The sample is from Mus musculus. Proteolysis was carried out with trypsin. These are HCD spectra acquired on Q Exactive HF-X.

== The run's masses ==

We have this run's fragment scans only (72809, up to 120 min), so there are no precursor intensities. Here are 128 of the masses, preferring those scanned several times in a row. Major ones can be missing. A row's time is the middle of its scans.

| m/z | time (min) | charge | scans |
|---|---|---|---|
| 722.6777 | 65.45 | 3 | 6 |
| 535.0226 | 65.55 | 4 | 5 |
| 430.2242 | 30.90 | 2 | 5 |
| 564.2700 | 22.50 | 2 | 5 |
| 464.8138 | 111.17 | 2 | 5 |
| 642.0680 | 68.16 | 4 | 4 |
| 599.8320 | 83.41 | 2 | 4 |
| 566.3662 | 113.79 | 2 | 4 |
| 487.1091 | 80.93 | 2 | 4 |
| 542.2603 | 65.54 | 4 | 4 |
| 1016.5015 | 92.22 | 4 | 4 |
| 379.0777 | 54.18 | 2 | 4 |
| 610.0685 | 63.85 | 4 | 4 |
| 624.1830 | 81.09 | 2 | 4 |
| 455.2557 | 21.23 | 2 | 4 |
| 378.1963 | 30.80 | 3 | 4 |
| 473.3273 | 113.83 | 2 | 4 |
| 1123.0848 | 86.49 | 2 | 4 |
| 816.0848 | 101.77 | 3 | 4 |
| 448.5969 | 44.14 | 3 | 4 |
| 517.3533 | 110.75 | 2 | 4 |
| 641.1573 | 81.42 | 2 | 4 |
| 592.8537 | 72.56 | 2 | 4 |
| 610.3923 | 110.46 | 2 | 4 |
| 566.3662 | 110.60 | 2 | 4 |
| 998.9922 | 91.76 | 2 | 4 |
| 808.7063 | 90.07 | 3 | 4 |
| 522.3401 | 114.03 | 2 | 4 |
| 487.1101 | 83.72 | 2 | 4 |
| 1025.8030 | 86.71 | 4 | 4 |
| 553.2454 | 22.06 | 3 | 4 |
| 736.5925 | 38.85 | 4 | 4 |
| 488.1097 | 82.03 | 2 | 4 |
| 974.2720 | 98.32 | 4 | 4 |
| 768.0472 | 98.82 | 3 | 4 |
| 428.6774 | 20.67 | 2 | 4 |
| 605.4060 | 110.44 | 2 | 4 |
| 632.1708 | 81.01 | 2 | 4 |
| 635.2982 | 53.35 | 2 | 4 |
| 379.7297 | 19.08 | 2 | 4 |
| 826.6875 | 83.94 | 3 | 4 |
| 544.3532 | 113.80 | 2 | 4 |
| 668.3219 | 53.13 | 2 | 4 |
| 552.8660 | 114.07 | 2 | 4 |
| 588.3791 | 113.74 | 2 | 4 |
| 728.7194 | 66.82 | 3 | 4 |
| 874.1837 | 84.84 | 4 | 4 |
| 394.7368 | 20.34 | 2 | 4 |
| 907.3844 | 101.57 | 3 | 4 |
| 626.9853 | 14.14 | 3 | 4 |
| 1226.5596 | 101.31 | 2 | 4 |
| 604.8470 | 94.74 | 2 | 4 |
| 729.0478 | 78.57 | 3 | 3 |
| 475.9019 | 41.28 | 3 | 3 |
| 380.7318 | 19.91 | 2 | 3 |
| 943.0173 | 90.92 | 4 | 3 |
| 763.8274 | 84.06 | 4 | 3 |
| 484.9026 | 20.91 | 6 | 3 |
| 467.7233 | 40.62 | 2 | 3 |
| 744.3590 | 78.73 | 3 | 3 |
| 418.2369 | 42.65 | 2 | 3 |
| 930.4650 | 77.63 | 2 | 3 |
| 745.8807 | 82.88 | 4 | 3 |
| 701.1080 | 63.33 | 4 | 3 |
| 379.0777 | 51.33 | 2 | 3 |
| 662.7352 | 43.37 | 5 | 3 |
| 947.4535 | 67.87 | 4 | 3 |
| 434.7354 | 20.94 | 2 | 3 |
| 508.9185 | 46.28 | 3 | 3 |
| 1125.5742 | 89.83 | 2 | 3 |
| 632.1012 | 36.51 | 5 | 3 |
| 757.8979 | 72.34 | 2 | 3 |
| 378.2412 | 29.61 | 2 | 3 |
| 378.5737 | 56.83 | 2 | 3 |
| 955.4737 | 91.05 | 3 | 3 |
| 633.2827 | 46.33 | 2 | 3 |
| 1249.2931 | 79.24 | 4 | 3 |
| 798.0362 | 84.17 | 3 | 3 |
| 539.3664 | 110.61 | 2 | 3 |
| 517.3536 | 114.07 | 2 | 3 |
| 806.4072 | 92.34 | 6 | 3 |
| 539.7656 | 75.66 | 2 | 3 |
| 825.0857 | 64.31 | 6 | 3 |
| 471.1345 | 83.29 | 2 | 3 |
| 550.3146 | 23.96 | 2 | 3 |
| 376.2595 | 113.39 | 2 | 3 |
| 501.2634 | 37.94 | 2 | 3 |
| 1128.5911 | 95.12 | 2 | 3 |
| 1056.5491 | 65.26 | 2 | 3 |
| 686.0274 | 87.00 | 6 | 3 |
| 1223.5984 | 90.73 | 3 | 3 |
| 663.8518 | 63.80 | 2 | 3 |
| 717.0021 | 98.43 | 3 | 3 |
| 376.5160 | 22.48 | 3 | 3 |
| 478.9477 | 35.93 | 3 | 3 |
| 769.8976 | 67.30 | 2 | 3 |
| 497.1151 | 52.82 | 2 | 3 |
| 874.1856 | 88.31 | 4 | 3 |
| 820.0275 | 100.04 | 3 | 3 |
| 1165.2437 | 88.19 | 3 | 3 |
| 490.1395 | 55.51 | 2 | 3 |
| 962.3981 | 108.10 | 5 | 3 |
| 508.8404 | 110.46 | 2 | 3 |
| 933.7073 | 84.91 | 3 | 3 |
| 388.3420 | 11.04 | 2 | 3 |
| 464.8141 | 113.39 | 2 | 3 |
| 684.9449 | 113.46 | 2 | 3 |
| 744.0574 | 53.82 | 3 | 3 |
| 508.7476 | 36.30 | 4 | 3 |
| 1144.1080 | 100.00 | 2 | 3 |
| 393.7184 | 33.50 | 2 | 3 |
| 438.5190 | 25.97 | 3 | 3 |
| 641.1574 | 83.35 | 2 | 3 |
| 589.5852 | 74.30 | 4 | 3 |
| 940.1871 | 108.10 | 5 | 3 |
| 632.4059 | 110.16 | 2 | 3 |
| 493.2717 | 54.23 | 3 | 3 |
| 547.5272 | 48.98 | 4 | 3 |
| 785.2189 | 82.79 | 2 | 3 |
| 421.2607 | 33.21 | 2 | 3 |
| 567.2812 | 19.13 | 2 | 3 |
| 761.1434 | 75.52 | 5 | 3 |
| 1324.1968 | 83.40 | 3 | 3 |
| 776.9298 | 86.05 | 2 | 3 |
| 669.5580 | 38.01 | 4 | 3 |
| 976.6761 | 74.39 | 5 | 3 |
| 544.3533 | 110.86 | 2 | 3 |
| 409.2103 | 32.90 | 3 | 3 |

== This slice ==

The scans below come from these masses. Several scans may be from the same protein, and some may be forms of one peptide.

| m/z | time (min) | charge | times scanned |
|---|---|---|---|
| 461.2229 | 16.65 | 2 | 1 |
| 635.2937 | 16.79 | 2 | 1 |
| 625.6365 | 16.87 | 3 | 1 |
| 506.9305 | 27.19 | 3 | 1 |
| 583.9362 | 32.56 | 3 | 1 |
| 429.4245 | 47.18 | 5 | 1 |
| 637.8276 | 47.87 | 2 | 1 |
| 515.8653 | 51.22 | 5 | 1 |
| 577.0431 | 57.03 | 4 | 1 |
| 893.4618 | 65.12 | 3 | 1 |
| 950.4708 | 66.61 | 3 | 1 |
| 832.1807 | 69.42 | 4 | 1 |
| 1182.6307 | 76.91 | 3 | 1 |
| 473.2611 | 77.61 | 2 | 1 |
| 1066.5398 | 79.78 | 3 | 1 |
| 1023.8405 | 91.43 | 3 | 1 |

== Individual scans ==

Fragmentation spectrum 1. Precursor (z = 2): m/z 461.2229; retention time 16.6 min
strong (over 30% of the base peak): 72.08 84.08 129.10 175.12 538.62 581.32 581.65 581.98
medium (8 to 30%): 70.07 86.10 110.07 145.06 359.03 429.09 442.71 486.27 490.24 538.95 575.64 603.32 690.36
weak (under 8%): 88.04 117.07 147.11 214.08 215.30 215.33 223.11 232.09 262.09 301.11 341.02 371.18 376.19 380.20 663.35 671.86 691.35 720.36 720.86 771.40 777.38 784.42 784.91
Ions assigned: y1 at 175.12, y3 at 376.19, y4 at 490.24, y5 at 603.32, y6 at 690.36, y7 at 777.38, b2 at 145.06, b3 at 232.09, y7-18(2+) at 380.20, b3-18 at 214.08, b4-18 at 301.11, a2 at 117.07, imm(L/I) at 86.10
Peptide call: SGSSLNSNR
Confidence in the match: 99%
Also possible: none

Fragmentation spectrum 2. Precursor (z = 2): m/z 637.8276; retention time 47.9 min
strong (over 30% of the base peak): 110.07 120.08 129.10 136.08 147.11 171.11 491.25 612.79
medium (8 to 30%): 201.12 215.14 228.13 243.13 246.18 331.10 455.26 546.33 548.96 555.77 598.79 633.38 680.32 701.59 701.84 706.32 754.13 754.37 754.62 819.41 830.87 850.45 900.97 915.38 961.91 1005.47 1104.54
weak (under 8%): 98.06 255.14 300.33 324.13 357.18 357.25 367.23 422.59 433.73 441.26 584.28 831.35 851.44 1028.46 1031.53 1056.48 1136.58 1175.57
Ions assigned: y1 at 147.11, y2 at 246.18, y6 at 706.32, y7 at 819.41, y9 at 1005.47, y10 at 1104.54, y11 at 1175.57, b2 at 171.11, y1-18 at 129.10, internal AVG at 228.13, internal AVGE at 357.18
Peptide call: VAVGELTDEDVK
Confidence in the match: 99%
Also possible: none

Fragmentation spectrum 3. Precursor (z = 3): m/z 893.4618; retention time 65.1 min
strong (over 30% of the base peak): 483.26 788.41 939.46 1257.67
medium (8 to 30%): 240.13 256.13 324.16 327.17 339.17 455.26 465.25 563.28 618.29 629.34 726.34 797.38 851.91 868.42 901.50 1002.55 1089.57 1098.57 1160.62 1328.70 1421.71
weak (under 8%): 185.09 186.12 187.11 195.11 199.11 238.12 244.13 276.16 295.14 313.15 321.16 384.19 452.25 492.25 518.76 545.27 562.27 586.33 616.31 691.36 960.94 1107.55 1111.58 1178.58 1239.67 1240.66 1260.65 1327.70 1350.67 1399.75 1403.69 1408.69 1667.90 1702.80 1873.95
Ions assigned: y2 at 276.16, y6 at 691.36, y7 at 788.41, y8 at 901.50, y9 at 1002.55, y10 at 1089.57, y11 at 1160.62, y12 at 1257.67, y12(2+) at 629.34, y13 at 1328.70, y14 at 1399.75, y22(2+) at 1098.57, b3 at 244.13, b6 at 483.26, b15 at 1350.67, b16 at 1421.71, y12-18 at 1239.67, b6-18 at 465.25, b16-18 at 1403.69, a6 at 455.26, internal SP at 185.09, internal VS at 187.11, internal PP at 195.11, internal SPA-18 at 238.12, internal PAA at 240.13, internal SPA at 256.13, internal PSQ-18 at 295.14, internal PSQ at 313.15, internal PPE at 324.16, internal SPAA at 327.17, internal PPEPA at 492.25, internal PAAYAA at 545.27, internal PAAPPE at 563.28
Peptide call: GVSPAAPPEPAAYAAAPASTLPSQTVEK
Confidence in the match: 90%
Also possible: none

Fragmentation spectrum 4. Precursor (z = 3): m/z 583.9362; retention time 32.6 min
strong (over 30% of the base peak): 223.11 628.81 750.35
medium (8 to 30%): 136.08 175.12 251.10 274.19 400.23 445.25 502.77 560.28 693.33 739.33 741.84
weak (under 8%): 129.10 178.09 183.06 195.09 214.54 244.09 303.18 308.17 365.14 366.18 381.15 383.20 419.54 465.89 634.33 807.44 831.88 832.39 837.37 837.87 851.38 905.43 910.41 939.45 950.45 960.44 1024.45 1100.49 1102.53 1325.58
Ions assigned: y1 at 175.12, y2 at 303.18, y3 at 400.23, y5 at 634.33, y7(2+) at 445.25, y8(2+) at 502.77, y9(2+) at 560.28, y10(2+) at 628.81, y11(2+) at 693.33, y12(2+) at 750.35, y13(2+) at 831.88, b2 at 251.10, b3 at 365.14, y3-17 at 383.20, y9-17 at 1102.53, y12-17(2+) at 741.84, a2 at 223.11, internal NE at 244.09, internal NEH at 381.15, imm(Y) at 136.08, y13(2+)+i at 832.39
Peptide call: SYNEHDDRVSFPQR
Confidence in the match: 99%
Also possible: none

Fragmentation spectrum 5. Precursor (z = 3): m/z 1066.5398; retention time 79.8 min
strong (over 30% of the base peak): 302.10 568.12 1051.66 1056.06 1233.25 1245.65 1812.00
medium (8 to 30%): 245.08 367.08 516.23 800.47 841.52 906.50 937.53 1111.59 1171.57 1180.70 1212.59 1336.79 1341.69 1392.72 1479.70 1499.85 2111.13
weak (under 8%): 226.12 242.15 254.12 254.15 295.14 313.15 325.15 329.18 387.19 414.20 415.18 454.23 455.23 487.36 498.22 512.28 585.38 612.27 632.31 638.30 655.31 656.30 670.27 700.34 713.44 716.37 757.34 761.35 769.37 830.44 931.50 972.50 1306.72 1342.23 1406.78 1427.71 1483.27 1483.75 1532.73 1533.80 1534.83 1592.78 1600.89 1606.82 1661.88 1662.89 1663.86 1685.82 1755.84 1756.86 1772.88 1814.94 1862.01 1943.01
Ions assigned: y4 at 487.36, y7 at 841.52, y9 at 1051.66, y10 at 1180.70, y12 at 1336.79, y13 at 1499.85, y14 at 1600.89, y16 at 1812.00, y16(2+) at 906.50, y17 at 1943.01, y19 at 2111.13, y19(2+) at 1056.06, y25(2+) at 1341.69, b2 at 245.08, b3 at 302.10, b4 at 415.18, b5 at 516.23, y20-18(2+) at 1111.59, b5-18 at 498.22, b6-18 at 612.27, b7-17 at 670.27, a4 at 387.19, internal PQ at 226.12, internal PNT-18 at 295.14, internal PNT at 313.15, internal LTN at 329.18, internal PQEV at 454.23, internal PNTYGV at 632.31
Peptide call: DEGLTNGGTLEPAMPNTYGVEPLPQEVLKK
Confidence in the match: 90%
Also possible: none

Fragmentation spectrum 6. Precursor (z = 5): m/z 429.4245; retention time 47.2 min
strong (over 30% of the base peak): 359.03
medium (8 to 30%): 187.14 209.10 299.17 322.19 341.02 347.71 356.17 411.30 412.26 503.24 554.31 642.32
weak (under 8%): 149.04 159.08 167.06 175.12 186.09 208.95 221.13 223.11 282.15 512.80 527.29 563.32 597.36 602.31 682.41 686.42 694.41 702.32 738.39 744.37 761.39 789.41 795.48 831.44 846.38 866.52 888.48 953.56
Ions assigned: y5 at 554.31, y6 at 682.41, y7 at 795.48, y8 at 866.52, y9 at 953.56, y10(2+) at 512.80, y11(2+) at 563.32, b2 at 209.10, b3 at 356.17, b4 at 503.24, b5 at 602.31, b7 at 846.38
Peptide call: AHFFVEDATTASALKGVNHK
Confidence in the match: 99%
Also possible: none

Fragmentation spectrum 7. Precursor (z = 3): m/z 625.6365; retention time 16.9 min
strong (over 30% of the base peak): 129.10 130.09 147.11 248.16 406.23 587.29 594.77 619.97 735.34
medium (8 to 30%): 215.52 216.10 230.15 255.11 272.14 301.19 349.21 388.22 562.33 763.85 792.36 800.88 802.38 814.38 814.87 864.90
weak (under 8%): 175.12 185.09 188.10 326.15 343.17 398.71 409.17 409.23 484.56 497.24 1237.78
Ions assigned: y1 at 147.11, y2 at 248.16, y3 at 349.21, y4 at 406.23, y17(2+) at 802.38, y18(3+) at 587.29, b2 at 272.14, b3 at 343.17, b7(2+) at 398.71, b15(2+) at 735.34, b16(2+) at 763.85, b18(2+) at 864.90, y1-18 at 129.10, y1-17 at 130.09, y2-18 at 230.15, y4-18 at 388.22, b2-17 at 255.11, b3-17 at 326.15, parent-17(3+) at 619.97, internal SQ-28 at 188.10, internal SQ at 216.10
Peptide call: DRAPAERGGAGTSQDGTTK
Confidence in the match: 90%
Also possible: none

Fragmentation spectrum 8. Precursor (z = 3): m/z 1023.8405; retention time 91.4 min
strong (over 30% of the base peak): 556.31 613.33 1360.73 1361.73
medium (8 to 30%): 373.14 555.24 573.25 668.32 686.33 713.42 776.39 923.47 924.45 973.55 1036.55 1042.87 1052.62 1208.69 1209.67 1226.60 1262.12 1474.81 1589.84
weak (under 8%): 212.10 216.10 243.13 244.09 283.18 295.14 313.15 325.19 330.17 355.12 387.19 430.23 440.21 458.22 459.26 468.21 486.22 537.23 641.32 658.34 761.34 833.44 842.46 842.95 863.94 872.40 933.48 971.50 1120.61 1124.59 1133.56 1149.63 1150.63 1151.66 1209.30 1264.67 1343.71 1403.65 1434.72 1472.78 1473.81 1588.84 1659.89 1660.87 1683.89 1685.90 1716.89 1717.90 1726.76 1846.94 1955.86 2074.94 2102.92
Against scan 5, the neutral mass is about 128.10 Da lighter. Moved by the same mass: that scan's y7 to 713.42 (y6 here), y10 to 1052.62 (y9 here), y12 to 1208.69 (y11 here), y14 to 1472.78 (y13 here), y16 to 1683.89 (y15 here).
Ions assigned: y6 at 713.42, y9 at 1052.62, y10 at 1151.66, y11 at 1208.69, y13 at 1472.78, y15 at 1683.89, y15(2+) at 842.46, y15-18(2+) at 833.44, y15(2+)+i at 842.95
Peptide call: DEGLTNGGTLEPAMPNTYGVEPLPQEVLK
Confidence in the match: 60%
Also possible: another sequence or form (40%)
Probably co-isolated: SLEGADLPNLLFYGPPGTGK, charge 2, m/z 1023.53; its peaks: b3 at 330.17, b4 at 387.19, b5 at 458.22, y5 at 459.26, y6 at 556.31, b6 at 573.25, y7 at 613.33, b7 at 686.33, y8 at 776.39, y10 at 1036.55, y11 at 1149.63, y13 at 1360.73, y14 at 1473.81, y15 at 1588.84, y16 at 1659.89, y17 at 1716.89

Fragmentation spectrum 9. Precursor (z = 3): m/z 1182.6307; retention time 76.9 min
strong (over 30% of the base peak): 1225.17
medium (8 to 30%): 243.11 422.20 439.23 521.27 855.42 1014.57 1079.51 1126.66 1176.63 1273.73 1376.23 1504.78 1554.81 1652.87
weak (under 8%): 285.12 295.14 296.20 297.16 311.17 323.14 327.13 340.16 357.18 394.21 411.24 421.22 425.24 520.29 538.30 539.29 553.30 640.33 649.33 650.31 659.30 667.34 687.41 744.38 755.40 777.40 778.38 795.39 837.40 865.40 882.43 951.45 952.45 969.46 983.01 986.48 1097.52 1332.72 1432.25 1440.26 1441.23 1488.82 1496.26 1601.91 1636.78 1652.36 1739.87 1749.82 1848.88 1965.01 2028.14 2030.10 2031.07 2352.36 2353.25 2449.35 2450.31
Ions assigned: y6 at 687.41, y10 at 1126.66, y11 at 1273.73, y18 at 2028.14, y18(2+) at 1014.57, y23 at 2449.35, y23(2+) at 1225.17, y25(2+) at 1332.72, y26(2+) at 1376.23, y27(2+) at 1440.26, y28(2+) at 1504.78, b2 at 243.11, b3 at 340.16, b4 at 439.23, b5 at 538.30, b6 at 667.34, b7 at 795.39, b8 at 882.43, b9 at 969.46, b10 at 1097.52, y28-17(2+) at 1496.26, b3-17 at 323.14, b4-18 at 421.22, b5-18 at 520.29, b5-17 at 521.27, b6-18 at 649.33, b6-17 at 650.31, b7-18 at 777.40, b7-17 at 778.38, b8-17 at 865.40, b9-18 at 951.45, b10-18 at 1079.51, a4 at 411.24, parent-18(3+) at 1176.63, internal PVV at 296.20, internal NPV at 311.17, internal VEQ at 357.18, internal PVVE at 425.24, internal PVVEQ at 553.30, internal PVVEQS at 640.33, b9-18+i at 952.45
Peptide call: QNPVVEQSSQPPGGLPSNQLSKFPTQISLAQLR
Confidence in the match: 90%
Also possible: none

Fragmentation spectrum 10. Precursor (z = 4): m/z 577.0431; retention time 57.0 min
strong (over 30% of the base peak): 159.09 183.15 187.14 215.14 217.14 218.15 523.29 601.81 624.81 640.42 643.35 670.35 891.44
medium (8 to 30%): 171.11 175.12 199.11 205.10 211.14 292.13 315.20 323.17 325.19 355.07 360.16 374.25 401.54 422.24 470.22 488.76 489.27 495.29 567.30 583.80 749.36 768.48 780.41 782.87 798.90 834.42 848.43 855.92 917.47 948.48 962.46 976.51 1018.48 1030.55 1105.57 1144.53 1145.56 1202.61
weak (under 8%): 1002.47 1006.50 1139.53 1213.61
Ions assigned: y1 at 175.12, y3 at 374.25, y4 at 489.27, y7 at 848.43, y8 at 976.51, y8(2+) at 488.76, y9 at 1105.57, y10 at 1202.61, y10(2+) at 601.81, y10(3+) at 401.54, b2 at 205.10, y17-18(2+) at 1006.50, b15-18(2+) at 834.42, internal DLM at 360.16, internal PEKD at 470.22
Peptide call: FGAQQDTIEIPEKDLMDKAR
Confidence in the match: 90%
Also possible: none

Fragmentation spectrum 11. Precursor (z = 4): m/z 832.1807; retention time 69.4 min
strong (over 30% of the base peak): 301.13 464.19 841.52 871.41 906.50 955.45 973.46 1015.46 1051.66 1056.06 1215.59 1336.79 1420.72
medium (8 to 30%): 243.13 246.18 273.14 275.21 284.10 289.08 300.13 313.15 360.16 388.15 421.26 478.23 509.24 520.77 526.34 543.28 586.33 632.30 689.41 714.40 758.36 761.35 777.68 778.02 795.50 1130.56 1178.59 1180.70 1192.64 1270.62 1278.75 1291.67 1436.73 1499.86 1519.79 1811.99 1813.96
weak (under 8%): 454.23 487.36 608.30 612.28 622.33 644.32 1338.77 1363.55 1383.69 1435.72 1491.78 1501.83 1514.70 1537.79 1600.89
Against scan 5, the neutral mass is about 128.10 Da heavier. Shared peaks include that scan's y9, y10, y12, y13, y14, y16, y16(2+) and y19(2+). Shifted by that mass: that scan's b4 to 543.28 (b5 here), b5 to 644.32 (b6 here).
Ions assigned: y2 at 275.21, y4 at 487.36, y7 at 841.52, y7(2+) at 421.26, y9 at 1051.66, y9(2+) at 526.34, y10 at 1180.70, y12 at 1336.79, y13 at 1499.86, y14 at 1600.89, y16 at 1811.99, y16(2+) at 906.50, y19(2+) at 1056.06, b5 at 543.28, b6 at 644.32, b7 at 758.36, b10 at 973.46, b12 at 1215.59, b12(2+) at 608.30, b14 at 1383.69, b15 at 1514.70, b10-18 at 955.45, b10-18(2+) at 478.23, b20-17(2+) at 1015.46, internal LE at 243.13, internal PNT at 313.15, internal PQEV at 454.23, internal PAMPNT at 612.28
Peptide call: KDEGLTNGGTLEPAMPNTYGVEPLPQEVLKK
Confidence in the match: 99%
Also possible: none

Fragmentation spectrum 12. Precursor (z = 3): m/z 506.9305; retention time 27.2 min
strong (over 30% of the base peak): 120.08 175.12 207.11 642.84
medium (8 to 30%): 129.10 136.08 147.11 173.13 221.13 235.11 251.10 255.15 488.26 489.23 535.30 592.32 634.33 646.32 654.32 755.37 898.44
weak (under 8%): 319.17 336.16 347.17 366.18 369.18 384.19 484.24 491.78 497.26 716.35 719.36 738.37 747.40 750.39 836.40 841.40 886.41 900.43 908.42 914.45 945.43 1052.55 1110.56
Ions assigned: y1 at 175.12, y8(2+) at 491.78, y9(2+) at 535.30, y10(2+) at 592.32, y11(2+) at 642.84, b2 at 235.11, b3 at 336.16, y11-17(2+) at 634.33, a2 at 207.11, imm(F) at 120.08
Peptide call: SFTNSSNLTVHRR
Confidence in the match: 90%
Also possible: none
Probably co-isolated: AGMTATYGSR, charge 2, m/z 507.74; its peaks: y3 at 319.17, y6 at 654.32, y7 at 755.37, y8 at 886.41

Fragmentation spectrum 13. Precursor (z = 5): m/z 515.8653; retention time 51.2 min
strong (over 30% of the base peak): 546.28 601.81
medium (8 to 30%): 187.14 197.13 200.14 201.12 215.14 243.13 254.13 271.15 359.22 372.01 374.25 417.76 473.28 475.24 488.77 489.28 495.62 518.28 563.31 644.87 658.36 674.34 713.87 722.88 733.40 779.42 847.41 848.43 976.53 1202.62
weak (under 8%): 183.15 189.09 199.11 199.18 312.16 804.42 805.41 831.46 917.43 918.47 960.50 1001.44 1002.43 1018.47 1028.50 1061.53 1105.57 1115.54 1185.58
Against scan 10, the neutral mass is about 270.15 Da heavier. Recurring here: that scan's y3, y4, y7, y8, y8(2+), y9, y10 and y10(2+). Shifted by that mass: that scan's b2 to 475.24 (b4 here).
Ions assigned: y3 at 374.25, y4 at 489.28, y6 at 733.40, y7 at 848.43, y8 at 976.53, y8(2+) at 488.77, y9 at 1105.57, y10 at 1202.62, y10(2+) at 601.81, y11(2+) at 658.36, y12(2+) at 722.88, y13(2+) at 779.42, b2 at 271.15, b4 at 475.24, b5 at 546.28, b6 at 674.34, b8 at 917.43, b9 at 1018.47, y10-17 at 1185.58, y12-18(2+) at 713.87, b2-17 at 254.13, b9-17 at 1001.44, a5 at 518.28, internal TI-28 at 187.14, internal TI-18 at 197.13, internal KA at 200.14, internal TI at 215.14, internal IE at 243.13
Peptide call: NRFGAQQDTIEIPEKDLMDKAR
Confidence in the match: 99%
Also possible: none

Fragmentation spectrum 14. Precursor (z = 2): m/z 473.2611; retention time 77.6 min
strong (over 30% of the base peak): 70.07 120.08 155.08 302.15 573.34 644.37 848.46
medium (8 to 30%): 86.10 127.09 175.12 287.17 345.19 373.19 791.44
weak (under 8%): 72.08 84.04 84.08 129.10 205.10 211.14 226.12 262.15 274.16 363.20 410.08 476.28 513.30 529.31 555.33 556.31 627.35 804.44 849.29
Ions assigned: -
Peptide call: not identified

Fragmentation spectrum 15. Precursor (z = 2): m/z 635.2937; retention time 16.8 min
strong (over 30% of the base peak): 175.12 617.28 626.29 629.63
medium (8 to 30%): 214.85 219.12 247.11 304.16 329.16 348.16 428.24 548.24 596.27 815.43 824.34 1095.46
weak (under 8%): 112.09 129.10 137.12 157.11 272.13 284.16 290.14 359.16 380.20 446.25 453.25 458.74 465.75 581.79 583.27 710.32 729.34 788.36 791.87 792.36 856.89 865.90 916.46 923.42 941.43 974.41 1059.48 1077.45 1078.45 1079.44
Ions assigned: y1 at 175.12, y2 at 290.14, y3 at 446.25, y7 at 941.43, b3 at 329.16, b7 at 824.34, b9(2+) at 548.24, y1-18 at 157.11, y2-18 at 272.13, y3-18 at 428.24, y7-18 at 923.42, b9-17 at 1078.45, parent-18(2+) at 626.29, imm(R-17) at 112.09
Peptide call: RGDGWHDRDR
Confidence in the match: 90%
Also possible: none

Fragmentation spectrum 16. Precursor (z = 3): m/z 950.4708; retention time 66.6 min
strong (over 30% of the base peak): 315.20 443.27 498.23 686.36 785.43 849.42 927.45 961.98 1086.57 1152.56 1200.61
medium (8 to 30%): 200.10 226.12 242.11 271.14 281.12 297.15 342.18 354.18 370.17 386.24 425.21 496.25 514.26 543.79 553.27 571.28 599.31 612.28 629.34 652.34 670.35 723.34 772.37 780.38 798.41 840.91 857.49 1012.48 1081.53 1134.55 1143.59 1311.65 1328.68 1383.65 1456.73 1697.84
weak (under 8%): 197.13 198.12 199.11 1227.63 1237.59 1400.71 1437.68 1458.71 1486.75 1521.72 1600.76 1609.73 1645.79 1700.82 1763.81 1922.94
Ions assigned: y3 at 315.20, y4 at 386.24, y5 at 443.27, y6 at 629.34, y7 at 686.36, y8 at 785.43, y11 at 1086.57, y11(2+) at 543.79, y12 at 1143.59, y13 at 1200.61, y14 at 1328.68, y16 at 1456.73, y19 at 1697.84, y19(2+) at 849.42, y22 at 1922.94, y22(2+) at 961.98, b3 at 200.10, b4 at 271.14, b5 at 342.18, b7 at 514.26, b8 at 571.28, b9 at 670.35, b10 at 798.41, b11 at 927.45, b13 at 1081.53, b14 at 1152.56, b19 at 1521.72, y14-17 at 1311.65, y19-17(2+) at 840.91, b6-18 at 425.21, b7-18 at 496.25, b8-18 at 553.27, b9-18 at 652.34, b14-18 at 1134.55, internal PGA at 226.12, internal PGS at 242.11, internal GAPA at 297.15, internal PGSGA at 370.17, internal PGSGAQ at 498.23
Peptide call: AGAAATAGVQEPGAPGSGAQGGPGFVGWGAPAK
Confidence in the match: 99%
Also possible: none

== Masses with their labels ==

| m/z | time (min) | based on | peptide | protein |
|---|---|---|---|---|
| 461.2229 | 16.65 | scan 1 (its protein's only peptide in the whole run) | SGSSLNSNR | Prrc2c (rests on one peptide) |
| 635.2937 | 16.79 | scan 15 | RGDGWHDRDR | Nxf1 |
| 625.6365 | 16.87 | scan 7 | DRAPAERGGAGTSQDGTTK | Nxf1 |
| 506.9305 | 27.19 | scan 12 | SFTNSSNLTVHRR | Znf296 |
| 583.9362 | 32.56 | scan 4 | SYNEHDDRVSFPQR | Nxf1 |
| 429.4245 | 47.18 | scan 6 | AHFFVEDATTASALKGVNHK | Nxf1 |
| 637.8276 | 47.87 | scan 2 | VAVGELTDEDVK | Mcm2 |
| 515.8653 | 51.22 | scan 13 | NRFGAQQDTIEIPEKDLMDKAR | Mcm2 |
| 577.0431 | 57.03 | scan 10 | FGAQQDTIEIPEKDLMDKAR | Mcm2 |
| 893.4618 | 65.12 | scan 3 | GVSPAAPPEPAAYAAAPASTLPSQTVEK | Znf296 |
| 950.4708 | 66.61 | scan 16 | AGAAATAGVQEPGAPGSGAQGGPGFVGWGAPAK | Znf296 |
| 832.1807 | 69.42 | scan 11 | KDEGLTNGGTLEPAMPNTYGVEPLPQEVLKK | Mcm2 |
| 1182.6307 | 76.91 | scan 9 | QNPVVEQSSQPPGGLPSNQLSKFPTQISLAQLR | Trim24 |
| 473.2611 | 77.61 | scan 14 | unknown | - |
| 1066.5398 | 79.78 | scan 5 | DEGLTNGGTLEPAMPNTYGVEPLPQEVLKK | Mcm2 |
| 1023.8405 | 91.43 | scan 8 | DEGLTNGGTLEPAMPNTYGVEPLPQEVLK (uncertain) | Mcm2, if the peptide is right |

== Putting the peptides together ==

- Scans 2, 5, 10, 11 and 13: 5 peptides of DNA replication licensing factor MCM2 (Mcm2, P97310). These scans cover residues 451-462, 692-722 and 849-870 of its 904 residues. Scan 8 may belong here too.
- Scans 3, 12 and 16: 3 peptides of Zinc finger protein 296 (Znf296, E9Q6W4). These scans cover residues 278-338 and 368-380 of its 445 residues.
- Scans 4, 6, 7 and 15: 4 peptides of Nuclear RNA export factor 1 (Nxf1, Q99JX7). These scans cover residues 7-20, 81-90, 98-116 and 158-177 of its 618 residues.